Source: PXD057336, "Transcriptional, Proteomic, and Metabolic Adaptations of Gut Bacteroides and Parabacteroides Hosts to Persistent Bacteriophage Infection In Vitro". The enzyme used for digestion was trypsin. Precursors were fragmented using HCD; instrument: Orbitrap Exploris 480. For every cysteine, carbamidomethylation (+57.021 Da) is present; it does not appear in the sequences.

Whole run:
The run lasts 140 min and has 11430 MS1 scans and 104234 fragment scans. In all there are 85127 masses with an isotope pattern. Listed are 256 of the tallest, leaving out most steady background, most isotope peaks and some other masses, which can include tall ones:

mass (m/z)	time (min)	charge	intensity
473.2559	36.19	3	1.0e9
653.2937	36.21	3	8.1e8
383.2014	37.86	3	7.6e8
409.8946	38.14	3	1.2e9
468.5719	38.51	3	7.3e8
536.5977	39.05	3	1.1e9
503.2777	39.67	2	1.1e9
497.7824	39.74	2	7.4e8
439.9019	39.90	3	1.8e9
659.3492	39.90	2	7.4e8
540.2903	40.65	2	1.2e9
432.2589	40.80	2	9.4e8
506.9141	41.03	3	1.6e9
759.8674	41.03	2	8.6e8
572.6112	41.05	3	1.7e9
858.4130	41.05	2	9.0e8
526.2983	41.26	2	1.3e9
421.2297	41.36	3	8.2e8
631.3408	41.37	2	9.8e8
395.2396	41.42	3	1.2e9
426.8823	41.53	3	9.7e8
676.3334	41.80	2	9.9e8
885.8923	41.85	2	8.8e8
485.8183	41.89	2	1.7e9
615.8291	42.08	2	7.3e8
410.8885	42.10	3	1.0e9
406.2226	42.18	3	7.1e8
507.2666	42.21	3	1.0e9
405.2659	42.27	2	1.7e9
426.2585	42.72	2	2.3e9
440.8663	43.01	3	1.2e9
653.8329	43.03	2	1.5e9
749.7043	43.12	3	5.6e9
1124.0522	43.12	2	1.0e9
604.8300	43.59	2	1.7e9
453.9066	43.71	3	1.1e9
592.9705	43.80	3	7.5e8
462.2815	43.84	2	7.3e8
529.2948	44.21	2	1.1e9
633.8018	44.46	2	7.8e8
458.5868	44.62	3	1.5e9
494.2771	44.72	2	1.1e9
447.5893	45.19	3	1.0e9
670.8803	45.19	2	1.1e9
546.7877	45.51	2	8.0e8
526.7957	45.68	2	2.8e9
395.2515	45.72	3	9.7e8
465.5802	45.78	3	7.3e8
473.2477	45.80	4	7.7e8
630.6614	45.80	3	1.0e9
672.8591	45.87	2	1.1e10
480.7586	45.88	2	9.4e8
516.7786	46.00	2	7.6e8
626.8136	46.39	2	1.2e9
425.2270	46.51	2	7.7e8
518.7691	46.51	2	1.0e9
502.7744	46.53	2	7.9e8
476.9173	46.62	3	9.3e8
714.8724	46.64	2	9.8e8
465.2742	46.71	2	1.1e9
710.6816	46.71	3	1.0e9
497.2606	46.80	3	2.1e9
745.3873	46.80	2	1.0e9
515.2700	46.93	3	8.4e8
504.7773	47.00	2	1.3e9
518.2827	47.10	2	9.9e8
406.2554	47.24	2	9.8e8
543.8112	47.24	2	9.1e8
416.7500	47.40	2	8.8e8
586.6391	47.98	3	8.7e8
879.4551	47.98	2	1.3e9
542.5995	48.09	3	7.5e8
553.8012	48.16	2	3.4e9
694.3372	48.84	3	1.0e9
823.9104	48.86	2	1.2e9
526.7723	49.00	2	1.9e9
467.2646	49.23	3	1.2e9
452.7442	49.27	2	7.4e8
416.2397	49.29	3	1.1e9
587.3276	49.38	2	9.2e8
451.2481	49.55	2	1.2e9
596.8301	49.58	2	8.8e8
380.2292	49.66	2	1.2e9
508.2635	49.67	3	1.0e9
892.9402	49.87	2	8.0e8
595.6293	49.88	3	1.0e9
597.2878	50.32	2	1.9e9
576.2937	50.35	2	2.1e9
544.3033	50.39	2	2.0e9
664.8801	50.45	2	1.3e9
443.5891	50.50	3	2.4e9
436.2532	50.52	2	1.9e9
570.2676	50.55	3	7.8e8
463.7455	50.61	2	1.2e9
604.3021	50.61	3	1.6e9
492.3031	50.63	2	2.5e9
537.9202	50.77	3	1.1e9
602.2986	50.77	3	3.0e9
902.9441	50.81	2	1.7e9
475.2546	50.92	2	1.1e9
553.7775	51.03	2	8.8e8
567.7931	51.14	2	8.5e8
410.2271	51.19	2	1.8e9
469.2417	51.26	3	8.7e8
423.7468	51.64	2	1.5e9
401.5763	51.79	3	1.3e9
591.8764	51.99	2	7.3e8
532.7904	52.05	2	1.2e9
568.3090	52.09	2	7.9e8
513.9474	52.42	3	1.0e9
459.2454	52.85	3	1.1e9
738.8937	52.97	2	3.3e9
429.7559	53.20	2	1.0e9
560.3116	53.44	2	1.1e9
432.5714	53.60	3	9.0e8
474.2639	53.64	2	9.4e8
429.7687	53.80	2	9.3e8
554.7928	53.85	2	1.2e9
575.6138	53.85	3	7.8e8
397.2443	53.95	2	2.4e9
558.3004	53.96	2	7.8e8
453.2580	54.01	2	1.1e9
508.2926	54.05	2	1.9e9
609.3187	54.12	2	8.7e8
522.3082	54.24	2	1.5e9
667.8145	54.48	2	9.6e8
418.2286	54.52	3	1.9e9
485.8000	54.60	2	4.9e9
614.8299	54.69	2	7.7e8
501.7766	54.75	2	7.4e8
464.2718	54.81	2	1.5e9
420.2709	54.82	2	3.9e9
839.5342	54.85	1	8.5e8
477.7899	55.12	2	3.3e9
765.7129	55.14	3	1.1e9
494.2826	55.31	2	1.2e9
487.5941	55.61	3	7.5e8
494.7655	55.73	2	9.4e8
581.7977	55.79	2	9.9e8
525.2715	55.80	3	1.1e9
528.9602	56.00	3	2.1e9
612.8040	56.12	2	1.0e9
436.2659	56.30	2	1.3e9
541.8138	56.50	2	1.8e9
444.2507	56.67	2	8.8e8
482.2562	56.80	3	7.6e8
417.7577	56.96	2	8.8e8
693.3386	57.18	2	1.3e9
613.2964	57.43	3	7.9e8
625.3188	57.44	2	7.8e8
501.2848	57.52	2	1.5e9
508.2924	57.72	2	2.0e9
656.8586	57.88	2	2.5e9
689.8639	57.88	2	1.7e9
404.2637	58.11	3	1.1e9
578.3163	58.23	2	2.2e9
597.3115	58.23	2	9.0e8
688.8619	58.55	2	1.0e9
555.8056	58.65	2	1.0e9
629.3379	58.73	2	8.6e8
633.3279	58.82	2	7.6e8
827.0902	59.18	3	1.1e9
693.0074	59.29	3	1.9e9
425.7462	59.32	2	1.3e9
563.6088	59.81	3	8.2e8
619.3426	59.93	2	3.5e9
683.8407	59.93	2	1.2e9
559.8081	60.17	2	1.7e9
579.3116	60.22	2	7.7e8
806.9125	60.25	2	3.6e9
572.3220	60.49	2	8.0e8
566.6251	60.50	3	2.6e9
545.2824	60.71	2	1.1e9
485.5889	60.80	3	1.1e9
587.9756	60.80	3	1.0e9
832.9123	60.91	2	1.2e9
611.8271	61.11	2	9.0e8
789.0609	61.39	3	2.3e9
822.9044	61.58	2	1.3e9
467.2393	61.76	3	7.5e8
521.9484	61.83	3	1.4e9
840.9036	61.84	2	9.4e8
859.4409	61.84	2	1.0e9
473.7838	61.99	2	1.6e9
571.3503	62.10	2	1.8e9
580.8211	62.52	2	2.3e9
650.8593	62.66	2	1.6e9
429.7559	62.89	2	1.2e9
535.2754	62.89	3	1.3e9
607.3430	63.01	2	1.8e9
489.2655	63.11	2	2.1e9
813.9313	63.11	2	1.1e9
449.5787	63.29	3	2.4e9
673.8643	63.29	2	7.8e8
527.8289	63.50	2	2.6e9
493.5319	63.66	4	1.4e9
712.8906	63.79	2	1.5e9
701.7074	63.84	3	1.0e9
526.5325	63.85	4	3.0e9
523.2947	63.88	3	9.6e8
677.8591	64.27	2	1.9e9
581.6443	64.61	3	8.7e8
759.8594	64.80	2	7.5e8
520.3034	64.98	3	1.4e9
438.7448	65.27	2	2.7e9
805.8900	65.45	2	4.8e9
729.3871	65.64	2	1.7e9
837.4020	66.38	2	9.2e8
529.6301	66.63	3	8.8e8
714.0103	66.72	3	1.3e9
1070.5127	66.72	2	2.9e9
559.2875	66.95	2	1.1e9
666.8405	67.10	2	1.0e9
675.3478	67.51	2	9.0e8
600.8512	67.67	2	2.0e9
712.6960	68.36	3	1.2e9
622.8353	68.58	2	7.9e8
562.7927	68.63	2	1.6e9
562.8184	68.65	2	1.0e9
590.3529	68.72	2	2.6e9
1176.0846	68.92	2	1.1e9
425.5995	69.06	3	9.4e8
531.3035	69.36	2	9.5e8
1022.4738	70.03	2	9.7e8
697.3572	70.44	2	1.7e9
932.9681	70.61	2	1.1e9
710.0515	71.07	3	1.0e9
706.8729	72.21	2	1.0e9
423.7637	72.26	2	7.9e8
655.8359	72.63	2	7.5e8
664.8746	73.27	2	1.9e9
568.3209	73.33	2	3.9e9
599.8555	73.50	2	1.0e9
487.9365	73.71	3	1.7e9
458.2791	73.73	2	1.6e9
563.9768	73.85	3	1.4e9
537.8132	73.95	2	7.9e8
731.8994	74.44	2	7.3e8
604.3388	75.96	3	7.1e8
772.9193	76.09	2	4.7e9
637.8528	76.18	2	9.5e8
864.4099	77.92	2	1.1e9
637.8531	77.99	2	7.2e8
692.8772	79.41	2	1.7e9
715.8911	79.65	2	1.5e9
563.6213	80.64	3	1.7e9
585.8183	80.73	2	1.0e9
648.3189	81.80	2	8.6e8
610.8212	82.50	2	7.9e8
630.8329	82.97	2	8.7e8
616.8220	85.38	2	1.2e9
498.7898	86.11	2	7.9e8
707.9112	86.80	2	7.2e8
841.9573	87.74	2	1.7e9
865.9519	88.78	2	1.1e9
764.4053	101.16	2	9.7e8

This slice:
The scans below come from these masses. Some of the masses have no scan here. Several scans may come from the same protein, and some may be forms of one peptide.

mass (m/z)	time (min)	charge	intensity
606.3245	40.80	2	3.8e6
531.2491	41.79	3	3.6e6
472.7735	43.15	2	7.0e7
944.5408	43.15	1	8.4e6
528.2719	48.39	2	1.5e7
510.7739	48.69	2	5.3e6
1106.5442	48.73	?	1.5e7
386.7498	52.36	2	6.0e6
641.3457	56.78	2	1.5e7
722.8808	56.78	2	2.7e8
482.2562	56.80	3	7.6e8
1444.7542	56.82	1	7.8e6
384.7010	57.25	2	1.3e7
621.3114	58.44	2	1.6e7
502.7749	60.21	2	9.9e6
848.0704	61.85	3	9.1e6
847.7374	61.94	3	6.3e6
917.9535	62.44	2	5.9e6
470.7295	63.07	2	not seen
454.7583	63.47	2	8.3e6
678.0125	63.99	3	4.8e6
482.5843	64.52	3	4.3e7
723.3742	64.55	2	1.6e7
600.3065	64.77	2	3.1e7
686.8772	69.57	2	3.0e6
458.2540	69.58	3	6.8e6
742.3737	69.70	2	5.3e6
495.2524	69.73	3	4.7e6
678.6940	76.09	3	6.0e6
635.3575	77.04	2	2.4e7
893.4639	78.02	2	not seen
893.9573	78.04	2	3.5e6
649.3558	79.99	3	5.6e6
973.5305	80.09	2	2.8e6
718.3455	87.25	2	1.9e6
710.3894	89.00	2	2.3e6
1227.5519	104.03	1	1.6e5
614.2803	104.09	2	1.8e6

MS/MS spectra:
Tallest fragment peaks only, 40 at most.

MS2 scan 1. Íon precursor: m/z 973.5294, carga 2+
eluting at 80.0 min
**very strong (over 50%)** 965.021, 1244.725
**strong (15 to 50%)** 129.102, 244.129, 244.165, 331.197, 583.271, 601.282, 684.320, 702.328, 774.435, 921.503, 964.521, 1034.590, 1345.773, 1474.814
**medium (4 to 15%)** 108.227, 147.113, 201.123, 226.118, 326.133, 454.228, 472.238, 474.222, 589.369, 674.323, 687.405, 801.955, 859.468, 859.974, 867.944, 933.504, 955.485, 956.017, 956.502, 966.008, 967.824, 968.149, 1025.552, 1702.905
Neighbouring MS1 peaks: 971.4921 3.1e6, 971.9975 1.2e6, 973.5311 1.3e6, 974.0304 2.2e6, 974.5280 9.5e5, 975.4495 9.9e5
Peptide call: EVDKETPIIFSSGLVSPK
Reliability: 99%
From: Putative transcriptional regulatory protein RprY (HMPREF2531_00175, A0A139LVB2, Bacteroides intestinalis)
Identified fragments:
129.102: y1-H2O
147.113: y1
201.123: a2
244.129: int. DK
244.165: y2
326.133: b3-H2O
331.197: y3
454.228: b4-H2O
472.238: b4
474.222: int. DKET
583.271: b5-H2O
601.282: b5
684.320: b6-H2O
687.405: y7
702.328: b6
774.435: y8
801.955: y15^2
859.468: y16^2
859.974: y16^2 13C
921.503: y9
964.521: precursor-H2O^2
965.021: precursor-NH3^2
1025.552: b9
1034.590: y10
1244.725: y12
1345.773: y13
1474.814: y14

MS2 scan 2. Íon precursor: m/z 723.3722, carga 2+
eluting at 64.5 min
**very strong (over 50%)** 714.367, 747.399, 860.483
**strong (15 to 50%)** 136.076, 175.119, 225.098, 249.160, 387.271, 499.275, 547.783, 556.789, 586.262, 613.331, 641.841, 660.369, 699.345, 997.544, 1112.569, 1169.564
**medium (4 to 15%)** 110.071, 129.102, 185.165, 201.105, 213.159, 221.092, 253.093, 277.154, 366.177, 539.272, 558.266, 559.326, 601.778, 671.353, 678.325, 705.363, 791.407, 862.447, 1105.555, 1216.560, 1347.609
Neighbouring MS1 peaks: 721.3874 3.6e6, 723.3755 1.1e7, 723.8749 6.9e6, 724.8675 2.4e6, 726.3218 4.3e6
Peptide call: YGIN(deam)HISTGDVLR
Reliability: 99%
From: Adenylate kinase (adk, Q89ZJ0, Bacteroides thetaiotaomicron)
Identified fragments:
110.071: Imm-H
136.076: Imm-Y
175.119: y1
185.165: int. VL-CO
213.159: int. VL
221.092: b2
225.098: int. N(deam)H-CO
253.093: int. N(deam)H
366.177: int. IN(deam)H
387.271: y3
499.275: y9^2
547.783: y10-H2O^2
556.789: y10^2
558.266: a5
559.326: y5
586.262: b5
613.331: y11^2
641.841: y12^2
660.369: y6
671.353: a6
699.345: b6
714.367: precursor-H2O^2
747.399: y7
860.483: y8
997.544: y9
1112.569: y10

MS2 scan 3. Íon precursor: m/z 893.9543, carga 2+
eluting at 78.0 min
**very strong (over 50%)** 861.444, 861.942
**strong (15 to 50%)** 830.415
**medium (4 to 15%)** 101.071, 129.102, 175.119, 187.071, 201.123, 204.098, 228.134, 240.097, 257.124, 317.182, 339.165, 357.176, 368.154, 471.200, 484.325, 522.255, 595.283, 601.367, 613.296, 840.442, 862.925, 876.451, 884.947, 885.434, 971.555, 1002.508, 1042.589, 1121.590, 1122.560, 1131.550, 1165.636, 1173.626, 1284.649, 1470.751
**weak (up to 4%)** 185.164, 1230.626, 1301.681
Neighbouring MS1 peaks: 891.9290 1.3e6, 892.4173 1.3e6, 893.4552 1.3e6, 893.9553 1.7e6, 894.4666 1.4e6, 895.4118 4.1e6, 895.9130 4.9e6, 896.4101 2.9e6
Peptide call: EVQQQMAEQLKGVINA as its M+1 isotope
Reliability: 85%
Competing matches: another sequence or form 15%
From: Orotidine 5'-phosphate decarboxylase (pyrF, A0A415N271, Bacteroides intestinalis)
Identified fragments:
101.071: Imm-Q
187.071: y2-NH3
201.123: a2
204.098: y2
317.182: y3
339.165: b3-H2O
357.176: b3
595.283: b5-H2O
601.367: y6
613.296: b5
884.947: precursor-NH3^2
971.555: y9
1042.589: y10
1173.626: y11
1284.649: y12-NH3
1301.681: y12

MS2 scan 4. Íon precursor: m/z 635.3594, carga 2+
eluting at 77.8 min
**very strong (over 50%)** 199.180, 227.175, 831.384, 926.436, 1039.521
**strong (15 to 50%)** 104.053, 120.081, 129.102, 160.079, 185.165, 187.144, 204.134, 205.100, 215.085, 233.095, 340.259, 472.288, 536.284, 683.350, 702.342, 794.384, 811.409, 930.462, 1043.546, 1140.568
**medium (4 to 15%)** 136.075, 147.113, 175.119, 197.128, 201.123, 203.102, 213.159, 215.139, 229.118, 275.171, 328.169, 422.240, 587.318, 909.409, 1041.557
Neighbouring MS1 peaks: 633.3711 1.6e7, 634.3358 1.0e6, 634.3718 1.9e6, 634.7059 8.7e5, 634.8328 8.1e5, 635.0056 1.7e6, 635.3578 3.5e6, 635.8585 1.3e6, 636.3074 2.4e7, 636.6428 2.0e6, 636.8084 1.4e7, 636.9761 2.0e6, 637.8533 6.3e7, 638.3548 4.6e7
Peptide call: LLLVEDDPSLR
Reliability: 90%
From: Putative transcriptional regulatory protein RprY (HMPREF2531_00175, A0A139LVB2, Bacteroides intestinalis)
Identified fragments:
175.119: y1
199.180: a2
227.175: b2
340.259: b3
472.288: y4
587.318: y5
702.342: y6
831.384: y7
1043.546: y9
Probably mixed in: MTIDQFNFAGK, charge 2, m/z 636.31; its peaks: y1 147.113, y2 204.134, b2 233.095, y3 275.171, y4 422.240, y5 536.284, y6 683.350, y7 811.409, y8 926.436, y9 1039.521, y10 1140.568

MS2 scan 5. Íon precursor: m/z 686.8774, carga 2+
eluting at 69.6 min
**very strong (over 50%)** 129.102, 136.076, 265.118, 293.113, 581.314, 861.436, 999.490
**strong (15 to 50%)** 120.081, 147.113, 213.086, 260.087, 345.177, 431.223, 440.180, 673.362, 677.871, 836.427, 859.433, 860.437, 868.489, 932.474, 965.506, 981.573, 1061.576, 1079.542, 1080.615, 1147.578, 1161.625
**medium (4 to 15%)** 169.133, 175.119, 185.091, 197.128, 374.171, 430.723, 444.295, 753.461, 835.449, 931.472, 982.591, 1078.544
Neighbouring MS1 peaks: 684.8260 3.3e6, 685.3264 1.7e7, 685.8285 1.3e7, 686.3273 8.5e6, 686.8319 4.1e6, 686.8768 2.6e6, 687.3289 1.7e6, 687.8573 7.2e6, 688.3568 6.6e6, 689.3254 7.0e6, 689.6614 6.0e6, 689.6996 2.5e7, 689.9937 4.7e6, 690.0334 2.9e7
Peptide call: EYVLDATHAILK
Reliability: 90%
From: Putative transcriptional regulatory protein RprY (HMPREF2531_00175, A0A139LVB2, Bacteroides intestinalis)
Identified fragments:
129.102: y1-H2O
136.076: Imm-Y
147.113: y1
265.118: a2
293.113: b2
374.171: b3-H2O
677.871: precursor-H2O^2
753.461: y7
868.489: y8
981.573: y9

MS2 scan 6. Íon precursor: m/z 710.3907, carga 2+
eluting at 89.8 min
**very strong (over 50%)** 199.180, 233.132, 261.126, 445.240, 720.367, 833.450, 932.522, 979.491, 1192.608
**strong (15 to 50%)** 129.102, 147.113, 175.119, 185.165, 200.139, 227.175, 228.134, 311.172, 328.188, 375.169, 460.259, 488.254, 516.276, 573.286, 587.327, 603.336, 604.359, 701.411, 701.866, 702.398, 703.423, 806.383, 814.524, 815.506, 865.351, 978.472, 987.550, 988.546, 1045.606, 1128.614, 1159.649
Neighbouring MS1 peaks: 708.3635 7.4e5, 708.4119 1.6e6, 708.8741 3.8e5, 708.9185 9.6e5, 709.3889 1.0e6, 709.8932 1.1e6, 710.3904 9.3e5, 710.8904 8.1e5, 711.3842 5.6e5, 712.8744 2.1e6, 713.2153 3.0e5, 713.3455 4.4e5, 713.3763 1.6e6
Peptide call: M(ox)LNIVIFGAPGSGK
Reliability: 90%
From: Adenylate kinase (adk, Q89ZJ0, Bacteroides thetaiotaomicron)
Identified fragments:
129.102: y1-H2O
147.113: y1
200.139: int. LN-CO
228.134: int. LN
233.132: a2
261.126: b2
311.172: b3-CH4SO
375.169: b3
445.240: y5
460.259: a4
488.254: b4
516.276: y6
587.327: b5
720.367: y8
833.450: y9
932.522: y10
1045.606: y11
1159.649: y12

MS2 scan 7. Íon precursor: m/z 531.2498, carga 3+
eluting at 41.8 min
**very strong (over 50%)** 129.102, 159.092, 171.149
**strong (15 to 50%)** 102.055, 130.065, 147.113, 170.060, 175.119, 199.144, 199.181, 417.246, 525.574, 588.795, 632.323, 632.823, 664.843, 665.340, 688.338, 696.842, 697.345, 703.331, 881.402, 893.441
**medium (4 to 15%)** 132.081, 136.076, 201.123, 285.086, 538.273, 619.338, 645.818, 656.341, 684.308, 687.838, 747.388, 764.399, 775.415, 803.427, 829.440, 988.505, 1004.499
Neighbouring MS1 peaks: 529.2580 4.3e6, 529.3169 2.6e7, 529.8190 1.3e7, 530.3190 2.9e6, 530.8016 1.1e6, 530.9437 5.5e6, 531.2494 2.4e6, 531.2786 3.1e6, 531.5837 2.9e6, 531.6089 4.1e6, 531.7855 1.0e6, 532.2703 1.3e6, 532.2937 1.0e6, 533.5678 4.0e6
Peptide call: WDNTADNETKLER
Reliability: 99%
From: SusD/RagB family nutrient-binding outer membrane lipoprotein (DWX27_17865, A0AAQ0LM57, Bacteroides intestinalis)
Identified fragments:
102.055: Imm-E
159.092: Imm-W
175.119: y1
417.246: y3
525.574: precursor-NH3^3
538.273: y9^2
588.795: y10^2
645.818: y11^2
703.331: y12^2
1004.499: y8

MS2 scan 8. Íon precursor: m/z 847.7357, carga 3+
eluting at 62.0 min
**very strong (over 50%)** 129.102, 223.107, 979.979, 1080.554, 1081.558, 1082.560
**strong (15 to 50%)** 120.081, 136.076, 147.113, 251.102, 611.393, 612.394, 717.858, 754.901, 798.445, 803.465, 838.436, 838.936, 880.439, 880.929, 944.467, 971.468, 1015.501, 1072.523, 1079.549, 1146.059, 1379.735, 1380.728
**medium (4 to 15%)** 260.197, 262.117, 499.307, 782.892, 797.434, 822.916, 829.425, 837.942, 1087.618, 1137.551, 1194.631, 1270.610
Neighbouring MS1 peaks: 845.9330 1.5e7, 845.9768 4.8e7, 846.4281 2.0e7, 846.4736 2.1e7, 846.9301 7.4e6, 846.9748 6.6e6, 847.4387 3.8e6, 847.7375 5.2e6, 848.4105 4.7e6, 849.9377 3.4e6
Peptide call: SYFNAAQDGRDNDGNITQTVAGVK
Reliability: 90%
From: SusD/RagB family nutrient-binding outer membrane lipoprotein (DWX27_17865, A0AAQ0LM57, Bacteroides intestinalis)
Identified fragments:
120.081: Imm-F
129.102: y1-H2O
136.076: Imm-Y
147.113: y1
223.107: a2
251.102: b2
262.117: int. FN
803.465: y8
822.916: y16^2
880.439: y17^2
944.467: y18^2
971.468: y19-NH3^2
979.979: y19^2
1015.501: y20^2
1072.523: y21^2
1087.618: y11
1137.551: y22-NH3^2
1146.059: y22^2

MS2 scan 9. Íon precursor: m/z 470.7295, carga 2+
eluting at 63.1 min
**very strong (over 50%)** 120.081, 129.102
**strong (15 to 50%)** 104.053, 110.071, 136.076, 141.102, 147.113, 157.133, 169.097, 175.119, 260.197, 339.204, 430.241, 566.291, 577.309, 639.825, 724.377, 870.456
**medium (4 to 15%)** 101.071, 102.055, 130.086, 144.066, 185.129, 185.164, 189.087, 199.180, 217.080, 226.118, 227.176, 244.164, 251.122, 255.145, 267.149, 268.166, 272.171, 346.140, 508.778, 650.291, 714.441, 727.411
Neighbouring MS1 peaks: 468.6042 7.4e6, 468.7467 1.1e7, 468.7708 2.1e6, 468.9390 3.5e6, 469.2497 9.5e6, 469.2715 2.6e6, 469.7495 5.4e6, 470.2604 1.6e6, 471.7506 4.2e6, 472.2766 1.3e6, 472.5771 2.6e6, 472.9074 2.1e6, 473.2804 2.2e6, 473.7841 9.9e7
Peptide call: DTFFSAPR
Reliability: 99%
From: Uncharacterized protein (BILFYP9_02497, A0A6N2VDC6, Bacteroides intestinalis)
Identified fragments:
120.081: Imm-F
175.119: y1
189.087: a2
217.080: b2
255.145: y2-NH3
272.171: y2
346.140: b3-H2O
430.241: y4
577.309: y5
724.377: y6

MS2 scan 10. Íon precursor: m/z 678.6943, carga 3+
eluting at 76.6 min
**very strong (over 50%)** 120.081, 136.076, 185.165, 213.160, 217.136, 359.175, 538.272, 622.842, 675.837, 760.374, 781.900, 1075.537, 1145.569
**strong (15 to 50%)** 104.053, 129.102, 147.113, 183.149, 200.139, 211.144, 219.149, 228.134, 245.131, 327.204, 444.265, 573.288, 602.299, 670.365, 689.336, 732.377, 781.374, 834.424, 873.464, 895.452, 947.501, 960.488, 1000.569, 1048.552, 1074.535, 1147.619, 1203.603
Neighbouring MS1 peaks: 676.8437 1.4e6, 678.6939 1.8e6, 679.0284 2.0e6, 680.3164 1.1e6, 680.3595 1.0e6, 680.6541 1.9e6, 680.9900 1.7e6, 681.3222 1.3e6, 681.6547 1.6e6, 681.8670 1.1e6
Peptide call: MLNIVIFGAPGSGKGTQSEK
Reliability: 90%
From: a variant or close relative of Adenylate kinase (adk, Q89ZJ0, Bacteroides thetaiotaomicron)
Identified fragments:
104.053: Imm-M
120.081: Imm-F
129.102: y1-H2O
147.113: y1
185.165: int. IV-CO
200.139: int. LN-CO
213.160: int. IV
217.136: a2
228.134: int. LN
245.131: b2
327.204: int. NIV
359.175: b3
538.272: y11^2
602.299: y13^2
675.837: y14^2
732.377: y15^2
760.374: y7-NH3
834.424: y8
1075.537: y11
1203.603: y13

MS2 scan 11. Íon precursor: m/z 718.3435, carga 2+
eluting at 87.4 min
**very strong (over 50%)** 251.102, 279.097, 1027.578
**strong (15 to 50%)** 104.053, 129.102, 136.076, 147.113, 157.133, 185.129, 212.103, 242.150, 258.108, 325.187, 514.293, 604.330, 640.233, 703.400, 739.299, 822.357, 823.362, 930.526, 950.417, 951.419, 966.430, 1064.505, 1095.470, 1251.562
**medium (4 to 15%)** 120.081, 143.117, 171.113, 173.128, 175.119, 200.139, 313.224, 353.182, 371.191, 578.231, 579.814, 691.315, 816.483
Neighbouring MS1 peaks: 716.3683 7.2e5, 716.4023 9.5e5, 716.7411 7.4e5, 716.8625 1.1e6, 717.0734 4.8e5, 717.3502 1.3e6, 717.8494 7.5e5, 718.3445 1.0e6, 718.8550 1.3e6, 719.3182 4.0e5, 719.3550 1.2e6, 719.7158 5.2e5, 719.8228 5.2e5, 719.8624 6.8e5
Peptide call: EAGLLQMLCENR as its M+2 isotope
Reliability: 85%
Competing matches: another sequence or form 15%
From: Putative transcriptional regulatory protein RprY (HMPREF2531_00175, A0A139LVB2, Bacteroides intestinalis)
Identified fragments:
104.053: Imm-M
175.119: y1
258.108: b3
353.182: b4-H2O
371.191: b4
578.231: y4
691.315: y5
822.357: y6
823.362: y6 13C
950.417: y7
951.419: y7 13C

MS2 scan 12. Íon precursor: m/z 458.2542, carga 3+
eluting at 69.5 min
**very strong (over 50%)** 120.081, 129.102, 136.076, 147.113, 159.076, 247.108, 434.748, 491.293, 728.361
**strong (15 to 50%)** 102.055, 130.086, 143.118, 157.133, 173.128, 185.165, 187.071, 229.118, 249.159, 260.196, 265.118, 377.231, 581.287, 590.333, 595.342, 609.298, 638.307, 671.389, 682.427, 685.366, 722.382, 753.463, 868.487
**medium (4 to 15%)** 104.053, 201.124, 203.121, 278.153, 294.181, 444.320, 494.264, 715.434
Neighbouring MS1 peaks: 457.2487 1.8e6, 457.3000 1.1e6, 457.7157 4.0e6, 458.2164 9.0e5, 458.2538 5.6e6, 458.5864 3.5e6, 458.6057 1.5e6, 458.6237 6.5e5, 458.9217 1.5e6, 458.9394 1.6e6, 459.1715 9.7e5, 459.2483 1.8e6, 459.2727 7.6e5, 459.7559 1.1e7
Same neutral mass as scan 5, at another charge and at about the same time. The peaks in common include scan 5's y1, y7 and y8.
Peptide call: EYVLDATHAILK
Reliability: 99%
From: Putative transcriptional regulatory protein RprY (HMPREF2531_00175, A0A139LVB2, Bacteroides intestinalis)
Identified fragments:
102.055: a1
129.102: y1-H2O
130.086: y1-NH3
136.076: Imm-Y
147.113: y1
260.196: y2
265.118: a2
377.231: y7^2
434.748: y8^2
444.320: y4
491.293: y9^2
682.427: y6
753.463: y7
868.487: y8

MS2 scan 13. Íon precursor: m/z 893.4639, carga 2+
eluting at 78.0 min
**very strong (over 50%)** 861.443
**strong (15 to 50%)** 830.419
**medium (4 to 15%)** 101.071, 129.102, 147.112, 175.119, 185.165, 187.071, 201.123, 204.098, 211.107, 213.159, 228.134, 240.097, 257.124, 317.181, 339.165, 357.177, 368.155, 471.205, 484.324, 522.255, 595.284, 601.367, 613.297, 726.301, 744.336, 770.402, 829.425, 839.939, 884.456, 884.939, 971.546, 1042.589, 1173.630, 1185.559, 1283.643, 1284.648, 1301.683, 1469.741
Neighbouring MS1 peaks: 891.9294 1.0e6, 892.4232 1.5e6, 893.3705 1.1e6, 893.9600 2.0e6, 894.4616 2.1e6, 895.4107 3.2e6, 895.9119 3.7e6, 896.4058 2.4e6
Peptide call: EVQQQMAEQLKGVINA
Reliability: 99%
From: Orotidine 5'-phosphate decarboxylase (pyrF, A0A415N271, Bacteroides intestinalis)
Identified fragments:
101.071: Imm-Q
187.071: y2-NH3
201.123: a2
204.098: y2
211.107: b2-H2O
317.181: y3
339.165: b3-H2O
357.177: b3
595.284: b5-H2O
601.367: y6
613.297: b5
744.336: b6
770.402: y14-H2O^2
839.939: b15-H2O^2
884.456: precursor-H2O^2
971.546: y9
1042.589: y10
1173.630: y11
1185.559: b10
1301.683: y12
1469.741: b13

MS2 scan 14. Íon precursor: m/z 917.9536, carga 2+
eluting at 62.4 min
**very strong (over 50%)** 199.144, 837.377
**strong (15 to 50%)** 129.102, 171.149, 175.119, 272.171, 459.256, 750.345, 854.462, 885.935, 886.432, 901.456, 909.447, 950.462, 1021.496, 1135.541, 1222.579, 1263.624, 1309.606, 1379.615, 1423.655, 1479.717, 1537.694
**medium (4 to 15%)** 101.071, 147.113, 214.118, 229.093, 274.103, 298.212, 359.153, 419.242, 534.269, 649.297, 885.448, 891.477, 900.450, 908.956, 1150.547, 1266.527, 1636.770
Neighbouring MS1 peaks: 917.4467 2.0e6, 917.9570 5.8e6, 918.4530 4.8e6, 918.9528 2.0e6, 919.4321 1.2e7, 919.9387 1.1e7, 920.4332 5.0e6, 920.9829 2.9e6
Peptide call: VVVNNSSNAISTDDMIR
Reliability: 99%
From: SusD/RagB family nutrient-binding outer membrane lipoprotein (DWX27_17865, A0AAQ0LM57, Bacteroides intestinalis)
Identified fragments:
171.149: a2
175.119: y1
199.144: b2
214.118: int. VN
229.093: int. NN
298.212: b3
419.242: y3
534.269: y4
649.297: y5
750.345: y6
837.377: y7
885.448: b9
909.447: precursor-NH3^2
950.462: y8
1021.496: y9
1135.541: y10
1222.579: y11
1309.606: y12
1423.655: y13
1537.694: y14
1636.770: y15

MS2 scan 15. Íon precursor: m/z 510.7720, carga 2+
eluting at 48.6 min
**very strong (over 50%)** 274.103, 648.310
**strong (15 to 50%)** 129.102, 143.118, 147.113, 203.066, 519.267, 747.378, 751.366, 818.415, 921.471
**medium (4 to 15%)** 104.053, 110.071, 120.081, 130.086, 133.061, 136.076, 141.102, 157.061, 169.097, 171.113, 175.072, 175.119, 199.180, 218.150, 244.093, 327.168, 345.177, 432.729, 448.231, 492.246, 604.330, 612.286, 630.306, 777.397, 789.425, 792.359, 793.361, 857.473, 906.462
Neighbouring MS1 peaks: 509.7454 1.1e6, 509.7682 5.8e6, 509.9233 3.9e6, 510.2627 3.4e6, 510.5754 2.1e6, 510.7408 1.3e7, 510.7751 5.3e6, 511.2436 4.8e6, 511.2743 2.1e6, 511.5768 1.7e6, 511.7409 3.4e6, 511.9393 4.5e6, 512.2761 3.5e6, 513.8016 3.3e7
Peptide call: VGLM(ox)NELTK
Reliability: 99%
From: Signal recognition particle receptor FtsY (ftsY, A0A412Y3V4, Bacteroides intestinalis)
Identified fragments:
104.053: Imm-M
129.102: a2
130.086: y1-NH3
147.113: y1
432.729: y7^2
604.330: y5
751.366: y6
857.473: y8-CH4SO
921.471: y8
Probably mixed in: SDAVEASWR, charge 2, m/z 510.74; its peaks: y1 175.119, b2 203.066, b3 274.103, y3 448.231, y4 519.267, y5 648.310, y6 747.378, y7 818.415

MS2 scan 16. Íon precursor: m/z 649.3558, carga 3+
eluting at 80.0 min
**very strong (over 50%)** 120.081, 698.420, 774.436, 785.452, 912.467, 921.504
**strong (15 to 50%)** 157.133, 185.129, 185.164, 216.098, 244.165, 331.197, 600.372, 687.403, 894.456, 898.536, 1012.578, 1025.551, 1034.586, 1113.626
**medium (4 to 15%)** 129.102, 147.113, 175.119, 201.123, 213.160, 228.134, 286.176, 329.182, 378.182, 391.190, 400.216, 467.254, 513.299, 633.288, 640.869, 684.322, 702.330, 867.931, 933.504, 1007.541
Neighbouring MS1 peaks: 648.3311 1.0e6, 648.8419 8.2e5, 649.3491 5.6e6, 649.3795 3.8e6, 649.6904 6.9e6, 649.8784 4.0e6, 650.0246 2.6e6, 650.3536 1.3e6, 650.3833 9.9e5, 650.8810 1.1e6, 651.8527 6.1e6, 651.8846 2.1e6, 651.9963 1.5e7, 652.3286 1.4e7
Same neutral mass as scan 1, at another charge and at about the same time. Shared peaks include that scan's b9, y1, y2, y3, y7, y8, y9 and y10.
Peptide call: EVDKETPIIFSSGLVSPK
Reliability: 99%
From: Putative transcriptional regulatory protein RprY (HMPREF2531_00175, A0A139LVB2, Bacteroides intestinalis)
Identified fragments:
120.081: Imm-F
129.102: y1-H2O
147.113: y1
185.164: int. LV-CO
201.123: a2
213.160: int. LV
244.165: y2
331.197: y3
391.190: b7-H2O^2
600.372: y6
684.322: b6-H2O
687.403: y7
702.330: b6
774.436: y8
894.456: b8-H2O
912.467: b8
921.504: y9
1007.541: b9-H2O
1025.551: b9
1034.586: y10
Probably mixed in: AITNLSPAELIR, charge 2, m/z 649.38; its peaks: y1 175.119, b2 185.129, b3 286.176, b4 400.216, b5 513.299, y6 698.420, y7 785.452, y8 898.536, y9 1012.578, y10 1113.626

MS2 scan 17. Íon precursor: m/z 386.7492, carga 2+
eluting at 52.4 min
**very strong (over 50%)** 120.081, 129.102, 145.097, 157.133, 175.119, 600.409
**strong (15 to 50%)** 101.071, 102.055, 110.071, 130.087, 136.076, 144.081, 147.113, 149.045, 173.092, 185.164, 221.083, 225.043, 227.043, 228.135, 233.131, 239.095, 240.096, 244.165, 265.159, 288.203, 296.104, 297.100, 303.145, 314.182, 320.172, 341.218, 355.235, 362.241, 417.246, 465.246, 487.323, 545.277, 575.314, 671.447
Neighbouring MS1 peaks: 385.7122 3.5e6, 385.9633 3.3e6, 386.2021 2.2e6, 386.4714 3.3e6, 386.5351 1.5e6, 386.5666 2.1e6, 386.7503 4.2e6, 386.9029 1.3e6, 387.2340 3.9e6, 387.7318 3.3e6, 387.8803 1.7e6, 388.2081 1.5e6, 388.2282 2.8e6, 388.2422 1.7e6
Peptide call: TAINILK
Reliability: 75%
Competing matches: TAINLIK 25%
I/L variants: identical fragment masses.
From: SusD/RagB family nutrient-binding outer membrane lipoprotein (DWX27_17865, A0AAQ0LM57, Bacteroides intestinalis)
Identified fragments for the leading candidate:
129.102: y1-H2O
130.087: y1-NH3
145.097: a2
147.113: y1
173.092: b2
244.165: y4^2
341.218: int. INI
487.323: y4
600.409: y5
671.447: y6

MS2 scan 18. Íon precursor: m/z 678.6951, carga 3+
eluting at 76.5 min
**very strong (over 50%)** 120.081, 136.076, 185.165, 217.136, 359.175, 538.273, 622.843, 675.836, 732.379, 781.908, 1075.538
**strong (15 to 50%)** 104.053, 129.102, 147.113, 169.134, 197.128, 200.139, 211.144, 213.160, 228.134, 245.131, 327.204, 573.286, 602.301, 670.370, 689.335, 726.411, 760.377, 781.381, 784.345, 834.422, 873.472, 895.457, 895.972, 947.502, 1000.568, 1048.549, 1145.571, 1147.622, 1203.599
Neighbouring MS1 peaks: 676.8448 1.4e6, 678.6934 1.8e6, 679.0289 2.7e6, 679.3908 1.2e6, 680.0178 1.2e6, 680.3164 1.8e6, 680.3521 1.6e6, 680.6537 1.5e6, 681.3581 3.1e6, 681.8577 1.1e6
Same precursor as scan 10 and at about the same time. Shared peaks include scan 10's y1, y8, y11, y11^2, y13, y13^2, y14^2 and y15^2.
Peptide call: MLNIVIFGAPGSGKGTQSEK
Reliability: 90%
From: a variant or close relative of Adenylate kinase (adk, Q89ZJ0, Bacteroides thetaiotaomicron)
Identified fragments:
104.053: Imm-M
120.081: Imm-F
129.102: y1-H2O
147.113: y1
185.165: int. IV-CO
200.139: int. LN-CO
213.160: int. IV
217.136: a2
228.134: int. LN
245.131: b2
327.204: int. NIV
359.175: b3
538.273: y11^2
602.301: y13^2
675.836: y14^2
732.379: y15^2
760.377: y7-NH3
781.908: y16^2
834.422: y8
1075.538: y11
1203.599: y13

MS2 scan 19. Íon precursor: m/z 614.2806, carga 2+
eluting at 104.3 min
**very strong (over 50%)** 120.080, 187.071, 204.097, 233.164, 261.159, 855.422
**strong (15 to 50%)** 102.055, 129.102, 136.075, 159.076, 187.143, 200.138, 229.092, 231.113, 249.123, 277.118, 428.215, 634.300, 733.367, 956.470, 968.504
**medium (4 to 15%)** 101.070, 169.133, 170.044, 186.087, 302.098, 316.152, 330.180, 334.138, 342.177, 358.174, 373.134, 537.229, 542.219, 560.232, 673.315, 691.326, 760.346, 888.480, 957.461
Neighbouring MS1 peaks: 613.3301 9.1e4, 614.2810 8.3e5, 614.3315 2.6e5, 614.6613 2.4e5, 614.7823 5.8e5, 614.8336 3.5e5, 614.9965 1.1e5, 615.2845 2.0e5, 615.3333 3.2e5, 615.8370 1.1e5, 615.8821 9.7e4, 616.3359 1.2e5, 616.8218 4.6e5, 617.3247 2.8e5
Peptide call: EFVDSLFGENA
Reliability: 90%
From: Signal recognition particle receptor FtsY (ftsY, A0A412Y3V4, Bacteroides intestinalis)
Identified fragments:
102.055: a1
120.080: Imm-F
186.087: y2-H2O
187.071: y2-NH3
204.097: y2
249.123: a2
277.118: b2
316.152: int. DSL
334.138: int. FGE
358.174: b3-H2O
373.134: y4-NH3
537.229: y5
560.232: b5-H2O
673.315: b6-H2O
691.326: b6

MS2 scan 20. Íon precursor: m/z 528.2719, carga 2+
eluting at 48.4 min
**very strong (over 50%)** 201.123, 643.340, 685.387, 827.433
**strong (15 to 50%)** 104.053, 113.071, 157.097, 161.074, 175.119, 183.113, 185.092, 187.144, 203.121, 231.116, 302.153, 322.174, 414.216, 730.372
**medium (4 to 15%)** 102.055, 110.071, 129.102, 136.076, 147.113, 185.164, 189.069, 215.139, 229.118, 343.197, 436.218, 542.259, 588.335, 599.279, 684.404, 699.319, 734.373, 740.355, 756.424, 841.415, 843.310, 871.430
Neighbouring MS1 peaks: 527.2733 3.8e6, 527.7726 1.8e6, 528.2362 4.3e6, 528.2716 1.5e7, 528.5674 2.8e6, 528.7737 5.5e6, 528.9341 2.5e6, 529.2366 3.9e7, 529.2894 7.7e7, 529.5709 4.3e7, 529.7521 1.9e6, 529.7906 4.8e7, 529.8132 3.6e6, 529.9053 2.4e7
Peptide call: EVPSPELER
Reliability: 98%
From: Inositol 2-dehydrogenase (iolG_3, A0A6N2WX21, Bacteroides intestinalis)
Identified fragments:
102.055: a1
157.097: int. PS-CO
175.119: y1
185.092: int. PS
201.123: a2
229.118: b2
322.174: y5^2
414.216: y7^2
643.340: y5
730.372: y6
734.373: b7-H2O

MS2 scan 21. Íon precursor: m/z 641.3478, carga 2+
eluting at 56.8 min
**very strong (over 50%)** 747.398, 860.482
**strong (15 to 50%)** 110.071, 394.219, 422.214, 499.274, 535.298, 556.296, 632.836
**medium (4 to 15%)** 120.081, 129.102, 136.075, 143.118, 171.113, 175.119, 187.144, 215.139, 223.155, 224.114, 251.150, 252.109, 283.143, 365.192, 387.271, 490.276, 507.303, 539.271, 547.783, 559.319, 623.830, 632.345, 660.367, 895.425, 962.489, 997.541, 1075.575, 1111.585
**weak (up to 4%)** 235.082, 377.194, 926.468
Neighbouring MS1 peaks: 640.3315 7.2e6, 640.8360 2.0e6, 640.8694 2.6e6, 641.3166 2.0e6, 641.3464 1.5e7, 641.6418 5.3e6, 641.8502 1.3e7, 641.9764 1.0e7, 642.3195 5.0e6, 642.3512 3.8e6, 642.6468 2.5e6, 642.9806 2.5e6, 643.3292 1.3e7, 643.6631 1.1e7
Compared with scan 2, the neutral mass is about 164.05 Da lighter. Recurring here: that scan's y1, y3, y5, y6, y7, y8, y9 and y9^2. Shifted by that mass: scan 2's b5 to 422.214 (b4 here), b6 to 535.298 (b5 here).
Peptide call: GINHISTGDVLR
Reliability: 99%
From: Adenylate kinase (adk, Q89ZJ0, Bacteroides thetaiotaomicron)
Identified fragments:
110.071: Imm-H
143.118: a2
171.113: b2
175.119: y1
223.155: int. HI-CO
224.114: int. NH-CO
251.150: int. HI
252.109: int. NH
365.192: int. INH
387.271: y3
394.219: a4
422.214: b4
499.274: y9^2
507.303: a5
535.298: b5
547.783: y10-NH3^2
556.296: y10^2
559.319: y5
632.345: precursor-H2O^2
632.836: precursor-NH3^2
660.367: y6
747.398: y7
860.482: y8
895.425: b9
997.541: y9
1111.585: y10

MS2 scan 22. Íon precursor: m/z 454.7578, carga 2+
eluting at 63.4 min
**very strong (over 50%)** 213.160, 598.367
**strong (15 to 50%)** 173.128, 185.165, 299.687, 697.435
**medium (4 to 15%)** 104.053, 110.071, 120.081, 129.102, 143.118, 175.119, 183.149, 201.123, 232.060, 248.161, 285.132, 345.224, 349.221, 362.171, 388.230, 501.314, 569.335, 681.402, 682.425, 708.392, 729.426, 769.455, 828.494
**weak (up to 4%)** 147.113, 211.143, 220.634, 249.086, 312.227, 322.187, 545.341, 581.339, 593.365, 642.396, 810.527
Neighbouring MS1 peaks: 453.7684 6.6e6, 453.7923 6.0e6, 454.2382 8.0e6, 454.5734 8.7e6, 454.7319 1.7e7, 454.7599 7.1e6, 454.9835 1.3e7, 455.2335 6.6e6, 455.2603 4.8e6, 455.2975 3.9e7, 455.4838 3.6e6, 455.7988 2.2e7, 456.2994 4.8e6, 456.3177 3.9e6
Peptide call: SLDVFVTK
Reliability: 90%
From: Putative transcriptional regulatory protein RprY (HMPREF2531_00175, A0A139LVB2, Bacteroides intestinalis)
Identified fragments:
120.081: Imm-F
129.102: y1-H2O
147.113: y1
173.128: a2
201.123: b2
248.161: y2
593.365: y5
708.392: y6
Probably mixed in: VIVPLVNR, charge 2, m/z 455.30; its peaks: y1 175.119, b2 213.160, b3 312.227, y3 388.230, y4 501.314, y5 598.367, y6 697.435

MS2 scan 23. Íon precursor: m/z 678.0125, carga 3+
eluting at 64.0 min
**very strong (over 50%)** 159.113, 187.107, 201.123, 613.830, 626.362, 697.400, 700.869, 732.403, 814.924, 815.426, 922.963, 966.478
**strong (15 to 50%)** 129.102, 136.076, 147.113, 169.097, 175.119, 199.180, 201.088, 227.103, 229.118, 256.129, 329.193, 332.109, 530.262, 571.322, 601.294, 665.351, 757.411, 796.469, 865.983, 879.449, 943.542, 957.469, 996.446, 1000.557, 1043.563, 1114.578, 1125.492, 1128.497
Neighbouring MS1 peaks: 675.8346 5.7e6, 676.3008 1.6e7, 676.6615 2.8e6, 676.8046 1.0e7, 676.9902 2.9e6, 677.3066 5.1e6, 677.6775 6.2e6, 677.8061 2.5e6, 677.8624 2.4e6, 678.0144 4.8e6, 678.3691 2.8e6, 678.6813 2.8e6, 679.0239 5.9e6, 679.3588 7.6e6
Peptide call: VSSEDLANTAPVRMDNALK as its M+1 isotope
Reliability: 90%
From: TonB-dependent receptor (EAJ06_08915, A0A4Q5HGS1, Bacteroides intestinalis)
Identified fragments:
129.102: y1-H2O
147.113: y1
159.113: a2
169.097: b2-H2O
187.107: b2
201.123: int. DL-CO
229.118: int. DL
256.129: b3-H2O
332.109: int. SED
665.351: y12^2
700.869: y13^2
757.411: y14^2
814.924: y15^2
815.426: y15^2 13C
879.449: y16^2
922.963: y17^2
957.469: y18-H2O^2
966.478: y18^2
1043.563: y9
Probably mixed in: GAPEGFVAPVTPGR, charge 2, m/z 677.86; its peaks: y1 175.119, y3 329.193, y6 626.362, y7 697.400, y8 796.469, y9 943.542, y10 1000.557

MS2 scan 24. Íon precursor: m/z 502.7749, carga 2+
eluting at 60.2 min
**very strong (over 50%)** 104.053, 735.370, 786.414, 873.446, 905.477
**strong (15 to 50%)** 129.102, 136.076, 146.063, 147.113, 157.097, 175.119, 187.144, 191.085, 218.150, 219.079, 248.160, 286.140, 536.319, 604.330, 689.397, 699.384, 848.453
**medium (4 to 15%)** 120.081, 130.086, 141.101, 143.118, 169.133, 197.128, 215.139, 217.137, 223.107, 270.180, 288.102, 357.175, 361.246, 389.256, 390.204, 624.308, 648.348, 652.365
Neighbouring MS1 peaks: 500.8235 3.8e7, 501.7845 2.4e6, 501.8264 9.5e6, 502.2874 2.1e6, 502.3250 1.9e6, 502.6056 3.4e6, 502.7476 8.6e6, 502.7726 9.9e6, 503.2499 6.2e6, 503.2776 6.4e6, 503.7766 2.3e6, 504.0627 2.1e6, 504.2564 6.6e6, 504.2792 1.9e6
Against scan 15, this peptide measures about 15.99 Da lighter. The peaks in common include scan 15's y1 and y5. Shifted by that mass: scan 15's y6 to 735.370, y8 to 905.477.
Peptide call: VGLMNELTK
Reliability: 99%
From: Signal recognition particle receptor FtsY (ftsY, A0A412Y3V4, Bacteroides intestinalis)
Identified fragments:
104.053: Imm-M
129.102: a2
130.086: y1-NH3
147.113: y1
157.097: b2
187.144: int. LT-CO
197.128: int. LT-H2O
215.139: int. LT
248.160: y2
270.180: b3
357.175: int. NEL
361.246: y3
604.330: y5
735.370: y6
848.453: y7
905.477: y8
Probably mixed in: MSSYFLTR, charge 2, m/z 502.75; its peaks: y1 175.119, b2 219.079, y4 536.319, y5 699.384, y6 786.414, y7 873.446

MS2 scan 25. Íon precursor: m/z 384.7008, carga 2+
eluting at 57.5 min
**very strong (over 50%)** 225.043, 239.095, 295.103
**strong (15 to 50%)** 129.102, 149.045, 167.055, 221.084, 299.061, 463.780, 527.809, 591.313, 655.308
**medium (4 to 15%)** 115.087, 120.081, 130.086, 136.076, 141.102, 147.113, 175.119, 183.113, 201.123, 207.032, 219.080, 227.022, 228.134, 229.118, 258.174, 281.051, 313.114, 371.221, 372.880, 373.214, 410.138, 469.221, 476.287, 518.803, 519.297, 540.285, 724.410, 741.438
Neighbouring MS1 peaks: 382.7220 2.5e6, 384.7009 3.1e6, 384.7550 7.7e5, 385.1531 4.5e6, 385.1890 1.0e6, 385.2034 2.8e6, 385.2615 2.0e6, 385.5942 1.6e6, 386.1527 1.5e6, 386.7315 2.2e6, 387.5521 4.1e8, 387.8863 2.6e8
Peptide call: no confident match

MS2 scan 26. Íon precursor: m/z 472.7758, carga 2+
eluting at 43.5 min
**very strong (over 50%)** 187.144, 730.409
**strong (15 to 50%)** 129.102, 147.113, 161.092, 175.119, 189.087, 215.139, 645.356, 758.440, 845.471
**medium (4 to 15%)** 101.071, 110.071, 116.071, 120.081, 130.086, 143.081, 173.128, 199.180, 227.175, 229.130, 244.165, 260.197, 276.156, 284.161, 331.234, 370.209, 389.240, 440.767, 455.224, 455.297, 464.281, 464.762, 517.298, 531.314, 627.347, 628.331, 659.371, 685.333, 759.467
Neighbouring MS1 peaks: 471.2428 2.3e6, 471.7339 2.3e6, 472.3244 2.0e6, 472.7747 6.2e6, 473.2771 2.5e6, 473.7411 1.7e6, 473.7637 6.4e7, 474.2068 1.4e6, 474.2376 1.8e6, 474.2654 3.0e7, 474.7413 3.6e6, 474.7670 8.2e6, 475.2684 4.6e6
Peptide call: TIAQAEALK
Reliability: 99%
From: Adenylate kinase (adk, Q89ZJ0, Bacteroides thetaiotaomicron)
Identified fragments:
101.071: Imm-Q
129.102: y1-H2O
130.086: y1-NH3
147.113: y1
187.144: a2
215.139: b2
260.197: y2
331.234: y3
531.314: y5
659.371: y6
730.409: y7
Probably mixed in: TSLQQLEK, charge 2, m/z 473.76; its peaks: b2 189.087, y2 276.156, y3 389.240, y4 517.298, y5 645.356, y6 758.440, y7 845.471

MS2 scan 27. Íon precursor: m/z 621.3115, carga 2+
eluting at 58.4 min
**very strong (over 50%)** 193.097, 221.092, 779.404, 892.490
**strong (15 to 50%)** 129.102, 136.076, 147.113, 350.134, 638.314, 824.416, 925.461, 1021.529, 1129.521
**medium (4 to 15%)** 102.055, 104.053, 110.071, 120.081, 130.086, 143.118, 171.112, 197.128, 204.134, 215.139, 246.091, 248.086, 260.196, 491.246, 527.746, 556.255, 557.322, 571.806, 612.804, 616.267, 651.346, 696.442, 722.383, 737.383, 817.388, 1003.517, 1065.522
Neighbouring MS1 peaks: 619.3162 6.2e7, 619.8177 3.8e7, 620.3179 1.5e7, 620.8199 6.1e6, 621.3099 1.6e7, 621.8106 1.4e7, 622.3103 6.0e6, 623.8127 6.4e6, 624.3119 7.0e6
Peptide call: GYELGANNYIK
Reliability: 99%
From: Putative transcriptional regulatory protein RprY (HMPREF2531_00175, A0A139LVB2, Bacteroides intestinalis)
Identified fragments:
102.055: Imm-E
129.102: y1-H2O
130.086: y1-NH3
136.076: Imm-Y
147.113: y1
193.097: a2
221.092: b2
260.196: y2
350.134: b3
651.346: y5
722.383: y6
779.404: y7
892.490: y8
1003.517: y9-H2O
1021.529: y9
Probably mixed in: IGM(ox)TSVFSAEGK, charge 2, m/z 621.81; its peaks: b2 171.112, y2 204.134, y5 491.246, y6 638.314, y7 737.383, y8 824.416, y9 925.461, y11 1129.521

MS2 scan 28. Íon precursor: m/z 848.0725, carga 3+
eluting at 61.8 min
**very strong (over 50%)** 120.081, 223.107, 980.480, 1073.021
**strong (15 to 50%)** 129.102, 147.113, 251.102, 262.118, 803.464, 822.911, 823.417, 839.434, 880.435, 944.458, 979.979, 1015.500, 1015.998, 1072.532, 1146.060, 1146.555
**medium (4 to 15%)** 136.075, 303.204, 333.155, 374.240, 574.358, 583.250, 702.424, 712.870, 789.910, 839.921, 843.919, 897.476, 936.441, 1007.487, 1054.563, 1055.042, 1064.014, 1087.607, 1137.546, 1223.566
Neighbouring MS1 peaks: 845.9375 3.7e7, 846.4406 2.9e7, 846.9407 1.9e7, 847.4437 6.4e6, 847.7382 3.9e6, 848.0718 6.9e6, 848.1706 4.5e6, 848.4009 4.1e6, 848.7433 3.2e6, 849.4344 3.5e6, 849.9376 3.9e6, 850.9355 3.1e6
Peptide call: SYFNAAQDGRDNDGNITQTVAGVK as its M+1 isotope
Reliability: 98%
From: SusD/RagB family nutrient-binding outer membrane lipoprotein (DWX27_17865, A0AAQ0LM57, Bacteroides intestinalis)
Identified fragments:
120.081: Imm-F
129.102: y1-H2O
136.075: Imm-Y
147.113: y1
223.107: a2
251.102: b2
262.118: int. FN
303.204: y3
333.155: int. FNA
374.240: y4
574.358: y6
583.250: b5
702.424: y7
803.464: y8
822.911: y16^2
823.417: y16^2 13C
880.435: y17^2
944.458: y18^2
979.979: y19^2
980.480: y19^2 13C
1015.500: y20^2
1015.998: y20^2 13C
1064.014: y21-NH3^2
1072.532: y21^2
1087.607: y11
1137.546: y22-NH3^2
1146.060: y22^2
1146.555: y22^2 13C

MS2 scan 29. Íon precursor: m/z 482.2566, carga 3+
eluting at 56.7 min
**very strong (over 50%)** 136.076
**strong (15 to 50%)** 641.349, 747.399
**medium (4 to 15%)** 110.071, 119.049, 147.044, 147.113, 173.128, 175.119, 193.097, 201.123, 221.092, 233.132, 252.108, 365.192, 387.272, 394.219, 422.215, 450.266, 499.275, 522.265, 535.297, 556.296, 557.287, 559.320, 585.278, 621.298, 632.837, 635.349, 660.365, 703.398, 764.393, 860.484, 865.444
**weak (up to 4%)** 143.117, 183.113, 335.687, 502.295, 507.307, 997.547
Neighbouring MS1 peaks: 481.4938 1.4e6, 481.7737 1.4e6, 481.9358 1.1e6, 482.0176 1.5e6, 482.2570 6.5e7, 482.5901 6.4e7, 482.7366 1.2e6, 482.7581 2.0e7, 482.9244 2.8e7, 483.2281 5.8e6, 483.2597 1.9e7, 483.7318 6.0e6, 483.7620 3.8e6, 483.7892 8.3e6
Relative to scan 2, this peptide measures about 0.98 Da lighter. The peaks in common include scan 2's y1, y3, y5, y6, y7, y8, y9 and y9^2. Shifted by that mass, divided by the ion's charge: that scan's b5 to 585.278, y10^2 to 556.296, y12^2 to 641.349.
Peptide call: YGINHISTGDVLR
Reliability: 99%
From: Adenylate kinase (adk, Q89ZJ0, Bacteroides thetaiotaomicron)
Identified fragments:
110.071: Imm-H
136.076: Imm-Y
175.119: y1
193.097: a2
221.092: b2
252.108: int. NH
365.192: int. INH
387.272: y3
422.215: int. GINH
499.275: y9^2
502.295: y4
556.296: y10^2
557.287: a5
559.320: y5
585.278: b5
632.837: y12-NH3^2
641.349: y12^2
660.365: y6
747.399: y7
860.484: y8
997.547: y9
Probably mixed in: VTELFEAR, charge 2, m/z 482.76; its peaks: b2 201.123, y4 522.265, y5 635.349, y6 764.393, y7 865.444

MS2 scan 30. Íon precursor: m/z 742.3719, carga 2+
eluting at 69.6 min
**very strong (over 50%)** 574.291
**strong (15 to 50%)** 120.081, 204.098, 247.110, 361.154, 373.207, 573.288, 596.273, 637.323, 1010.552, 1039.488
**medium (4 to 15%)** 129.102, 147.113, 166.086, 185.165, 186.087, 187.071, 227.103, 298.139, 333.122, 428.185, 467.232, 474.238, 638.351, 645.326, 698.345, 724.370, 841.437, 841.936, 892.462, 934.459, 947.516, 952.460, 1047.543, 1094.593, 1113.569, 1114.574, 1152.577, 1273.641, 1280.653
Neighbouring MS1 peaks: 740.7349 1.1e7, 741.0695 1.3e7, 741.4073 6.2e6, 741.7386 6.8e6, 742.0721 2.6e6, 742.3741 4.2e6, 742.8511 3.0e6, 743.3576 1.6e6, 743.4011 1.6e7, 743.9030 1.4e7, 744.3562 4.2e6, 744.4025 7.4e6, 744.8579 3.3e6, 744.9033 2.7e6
Peptide call: KKEFVDSLFGENA
Reliability: 90%
From: Signal recognition particle receptor FtsY (ftsY, A0A412Y3V4, Bacteroides intestinalis)
Identified fragments:
120.081: Imm-F
187.071: y2-NH3
204.098: y2
947.516: b8
1094.593: b9
1280.653: b11
Probably mixed in: NAM(ox)LSNM(ox)ACSLIK, charge 2, m/z 742.85; its peaks: y1 147.113, b2 186.087, b3 333.122, y8 952.460, y9 1039.488, y10 1152.577

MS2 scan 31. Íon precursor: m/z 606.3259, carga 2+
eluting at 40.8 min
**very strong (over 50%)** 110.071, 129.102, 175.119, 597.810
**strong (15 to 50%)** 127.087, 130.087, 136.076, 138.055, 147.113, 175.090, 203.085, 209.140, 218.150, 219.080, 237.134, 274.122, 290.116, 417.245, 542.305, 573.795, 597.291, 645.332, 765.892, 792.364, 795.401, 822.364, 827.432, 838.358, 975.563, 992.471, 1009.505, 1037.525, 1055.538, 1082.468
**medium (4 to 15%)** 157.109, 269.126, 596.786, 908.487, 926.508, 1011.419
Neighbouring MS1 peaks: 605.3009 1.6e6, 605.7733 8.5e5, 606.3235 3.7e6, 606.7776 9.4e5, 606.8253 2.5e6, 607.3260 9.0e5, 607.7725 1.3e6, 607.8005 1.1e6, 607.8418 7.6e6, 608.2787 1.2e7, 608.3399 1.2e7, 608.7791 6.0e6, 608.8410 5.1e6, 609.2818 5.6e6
Peptide call: REVPSPELER
Reliability: 90%
From: Inositol 2-dehydrogenase (iolG_3, A0A6N2WX21, Bacteroides intestinalis)
Identified fragments:
157.109: y1-H2O
175.119: y1
269.126: b2-NH3
417.245: y3
597.810: precursor-NH3^2
795.401: b7
827.432: y7
908.487: b8
926.508: y8
1037.525: b9
1055.538: y9

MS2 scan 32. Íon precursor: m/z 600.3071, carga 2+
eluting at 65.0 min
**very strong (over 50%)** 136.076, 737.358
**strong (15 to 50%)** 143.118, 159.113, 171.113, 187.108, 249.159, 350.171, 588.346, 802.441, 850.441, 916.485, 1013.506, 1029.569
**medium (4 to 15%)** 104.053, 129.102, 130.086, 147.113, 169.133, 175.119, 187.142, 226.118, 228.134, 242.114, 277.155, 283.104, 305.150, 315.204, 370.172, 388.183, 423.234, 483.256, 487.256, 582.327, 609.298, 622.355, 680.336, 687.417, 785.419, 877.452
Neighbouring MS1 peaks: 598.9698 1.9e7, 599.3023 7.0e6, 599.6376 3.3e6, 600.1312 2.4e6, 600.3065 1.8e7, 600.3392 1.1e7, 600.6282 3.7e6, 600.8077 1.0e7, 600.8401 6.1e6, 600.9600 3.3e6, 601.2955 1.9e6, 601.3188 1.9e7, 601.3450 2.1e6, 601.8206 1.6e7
Peptide call: SVYLGAADTFR
Reliability: 99%
From: Signal recognition particle receptor FtsY (ftsY, A0A412Y3V4, Bacteroides intestinalis)
Identified fragments:
136.076: Imm-Y
159.113: a2
175.119: y1
187.108: b2
249.159: int. YL-CO
277.155: int. YL
305.150: y5^2
350.171: b3
423.234: y3
609.298: y5
680.336: y6
737.358: y7
850.441: y8
1013.506: y9
Probably mixed in: AVLNDVNLSVR, charge 2, m/z 600.34; its peaks: b2 171.113, y5 588.346, y6 687.417, y7 802.441, y8 916.485, y9 1029.569

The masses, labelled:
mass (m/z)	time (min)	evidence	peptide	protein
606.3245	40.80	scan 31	REVPSPELER	Inositol 2-dehydrogenase (A0A6N2WX21)
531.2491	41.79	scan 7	WDNTADNETKLER	SusD/RagB family nutrient-binding outer membrane lipoprotein (A0AAQ0LM57)
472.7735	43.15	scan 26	TIAQAEALK	adk
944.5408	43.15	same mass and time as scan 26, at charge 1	TIAQAEALK	adk
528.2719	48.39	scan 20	EVPSPELER	Inositol 2-dehydrogenase (A0A6N2WX21)
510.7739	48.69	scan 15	VGLM(ox)NELTK	ftsY
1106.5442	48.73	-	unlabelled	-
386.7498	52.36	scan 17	TAINILK (I or L uncertain)	SusD/RagB family nutrient-binding outer membrane lipoprotein (A0AAQ0LM57)
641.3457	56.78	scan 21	GINHISTGDVLR	adk
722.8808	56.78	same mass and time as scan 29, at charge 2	YGINHISTGDVLR	adk
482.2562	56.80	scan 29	YGINHISTGDVLR	adk
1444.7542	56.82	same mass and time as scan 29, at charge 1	YGINHISTGDVLR	adk
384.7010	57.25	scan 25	unlabelled	-
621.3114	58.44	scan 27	GYELGANNYIK	Putative transcriptional regulatory protein RprY (A0A139LVB2)
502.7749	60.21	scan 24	VGLMNELTK	ftsY
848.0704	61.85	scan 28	SYFNAAQDGRDNDGNITQTVAGVK as its M+1 isotope	SusD/RagB family nutrient-binding outer membrane lipoprotein (A0AAQ0LM57)
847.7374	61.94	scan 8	SYFNAAQDGRDNDGNITQTVAGVK	SusD/RagB family nutrient-binding outer membrane lipoprotein (A0AAQ0LM57)
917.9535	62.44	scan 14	VVVNNSSNAISTDDMIR	SusD/RagB family nutrient-binding outer membrane lipoprotein (A0AAQ0LM57)
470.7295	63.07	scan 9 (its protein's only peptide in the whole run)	DTFFSAPR	Uncharacterized protein (A0A6N2VDC6) (rests on one peptide)
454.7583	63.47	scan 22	SLDVFVTK	Putative transcriptional regulatory protein RprY (A0A139LVB2)
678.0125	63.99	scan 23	VSSEDLANTAPVRMDNALK as its M+1 isotope	TonB-dependent receptor (A0A4Q5HGS1)
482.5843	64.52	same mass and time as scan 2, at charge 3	YGIN(deam)HISTGDVLR	adk
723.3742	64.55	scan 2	YGIN(deam)HISTGDVLR	adk
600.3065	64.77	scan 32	SVYLGAADTFR	ftsY
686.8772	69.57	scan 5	EYVLDATHAILK	Putative transcriptional regulatory protein RprY (A0A139LVB2)
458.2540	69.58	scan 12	EYVLDATHAILK	Putative transcriptional regulatory protein RprY (A0A139LVB2)
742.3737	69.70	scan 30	KKEFVDSLFGENA	ftsY
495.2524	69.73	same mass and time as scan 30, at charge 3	KKEFVDSLFGENA	ftsY
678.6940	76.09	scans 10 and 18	MLNIVIFGAPGSGKGTQSEK	a variant or close relative of adk
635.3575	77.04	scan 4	LLLVEDDPSLR	Putative transcriptional regulatory protein RprY (A0A139LVB2)
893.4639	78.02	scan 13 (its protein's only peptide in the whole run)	EVQQQMAEQLKGVINA	pyrF (rests on one peptide)
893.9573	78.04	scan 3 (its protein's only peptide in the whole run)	EVQQQMAEQLKGVINA as its M+1 isotope	pyrF (rests on one peptide)
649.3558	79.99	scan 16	EVDKETPIIFSSGLVSPK	Putative transcriptional regulatory protein RprY (A0A139LVB2)
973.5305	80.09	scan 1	EVDKETPIIFSSGLVSPK	Putative transcriptional regulatory protein RprY (A0A139LVB2)
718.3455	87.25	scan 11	EAGLLQMLCENR as its M+2 isotope	Putative transcriptional regulatory protein RprY (A0A139LVB2)
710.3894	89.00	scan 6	M(ox)LNIVIFGAPGSGK	adk
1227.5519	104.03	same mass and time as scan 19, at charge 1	EFVDSLFGENA	ftsY
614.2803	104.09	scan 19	EFVDSLFGENA	ftsY

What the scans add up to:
- Scans 1, 4, 5, 11, 12, 16, 22 and 27: 6 peptides of Putative transcriptional regulatory protein RprY (HMPREF2531_00175, A0A139LVB2, Bacteroides intestinalis). These scans cover residues 6-16, 73-90, 95-105, 141-152, 165-176 and 201-208 of its 235 residues.
- Scans 2, 6, 10, 18, 21, 26 and 29: 5 peptides of Adenylate kinase (adk, Q89ZJ0, Bacteroides thetaiotaomicron) or of its close relatives.
- Scans 7, 8, 14, 17 and 28: 4 peptides of SusD/RagB family nutrient-binding outer membrane lipoprotein (DWX27_17865, A0AAQ0LM57, Bacteroides intestinalis). These scans cover residues 187-193, 302-325, 440-452 and 483-499 of its 541 residues.
- Scans 15, 19, 24, 30 and 32: 4 peptides of Signal recognition particle receptor FtsY (ftsY, A0A412Y3V4, Bacteroides intestinalis). These scans cover residues 145-155, 213-221 and 307-319 of its 319 residues.
- Scans 20 and 31: 2 peptides of Inositol 2-dehydrogenase (iolG_3, A0A6N2WX21, Bacteroides intestinalis). These scans cover residues 201-210 of its 430 residues.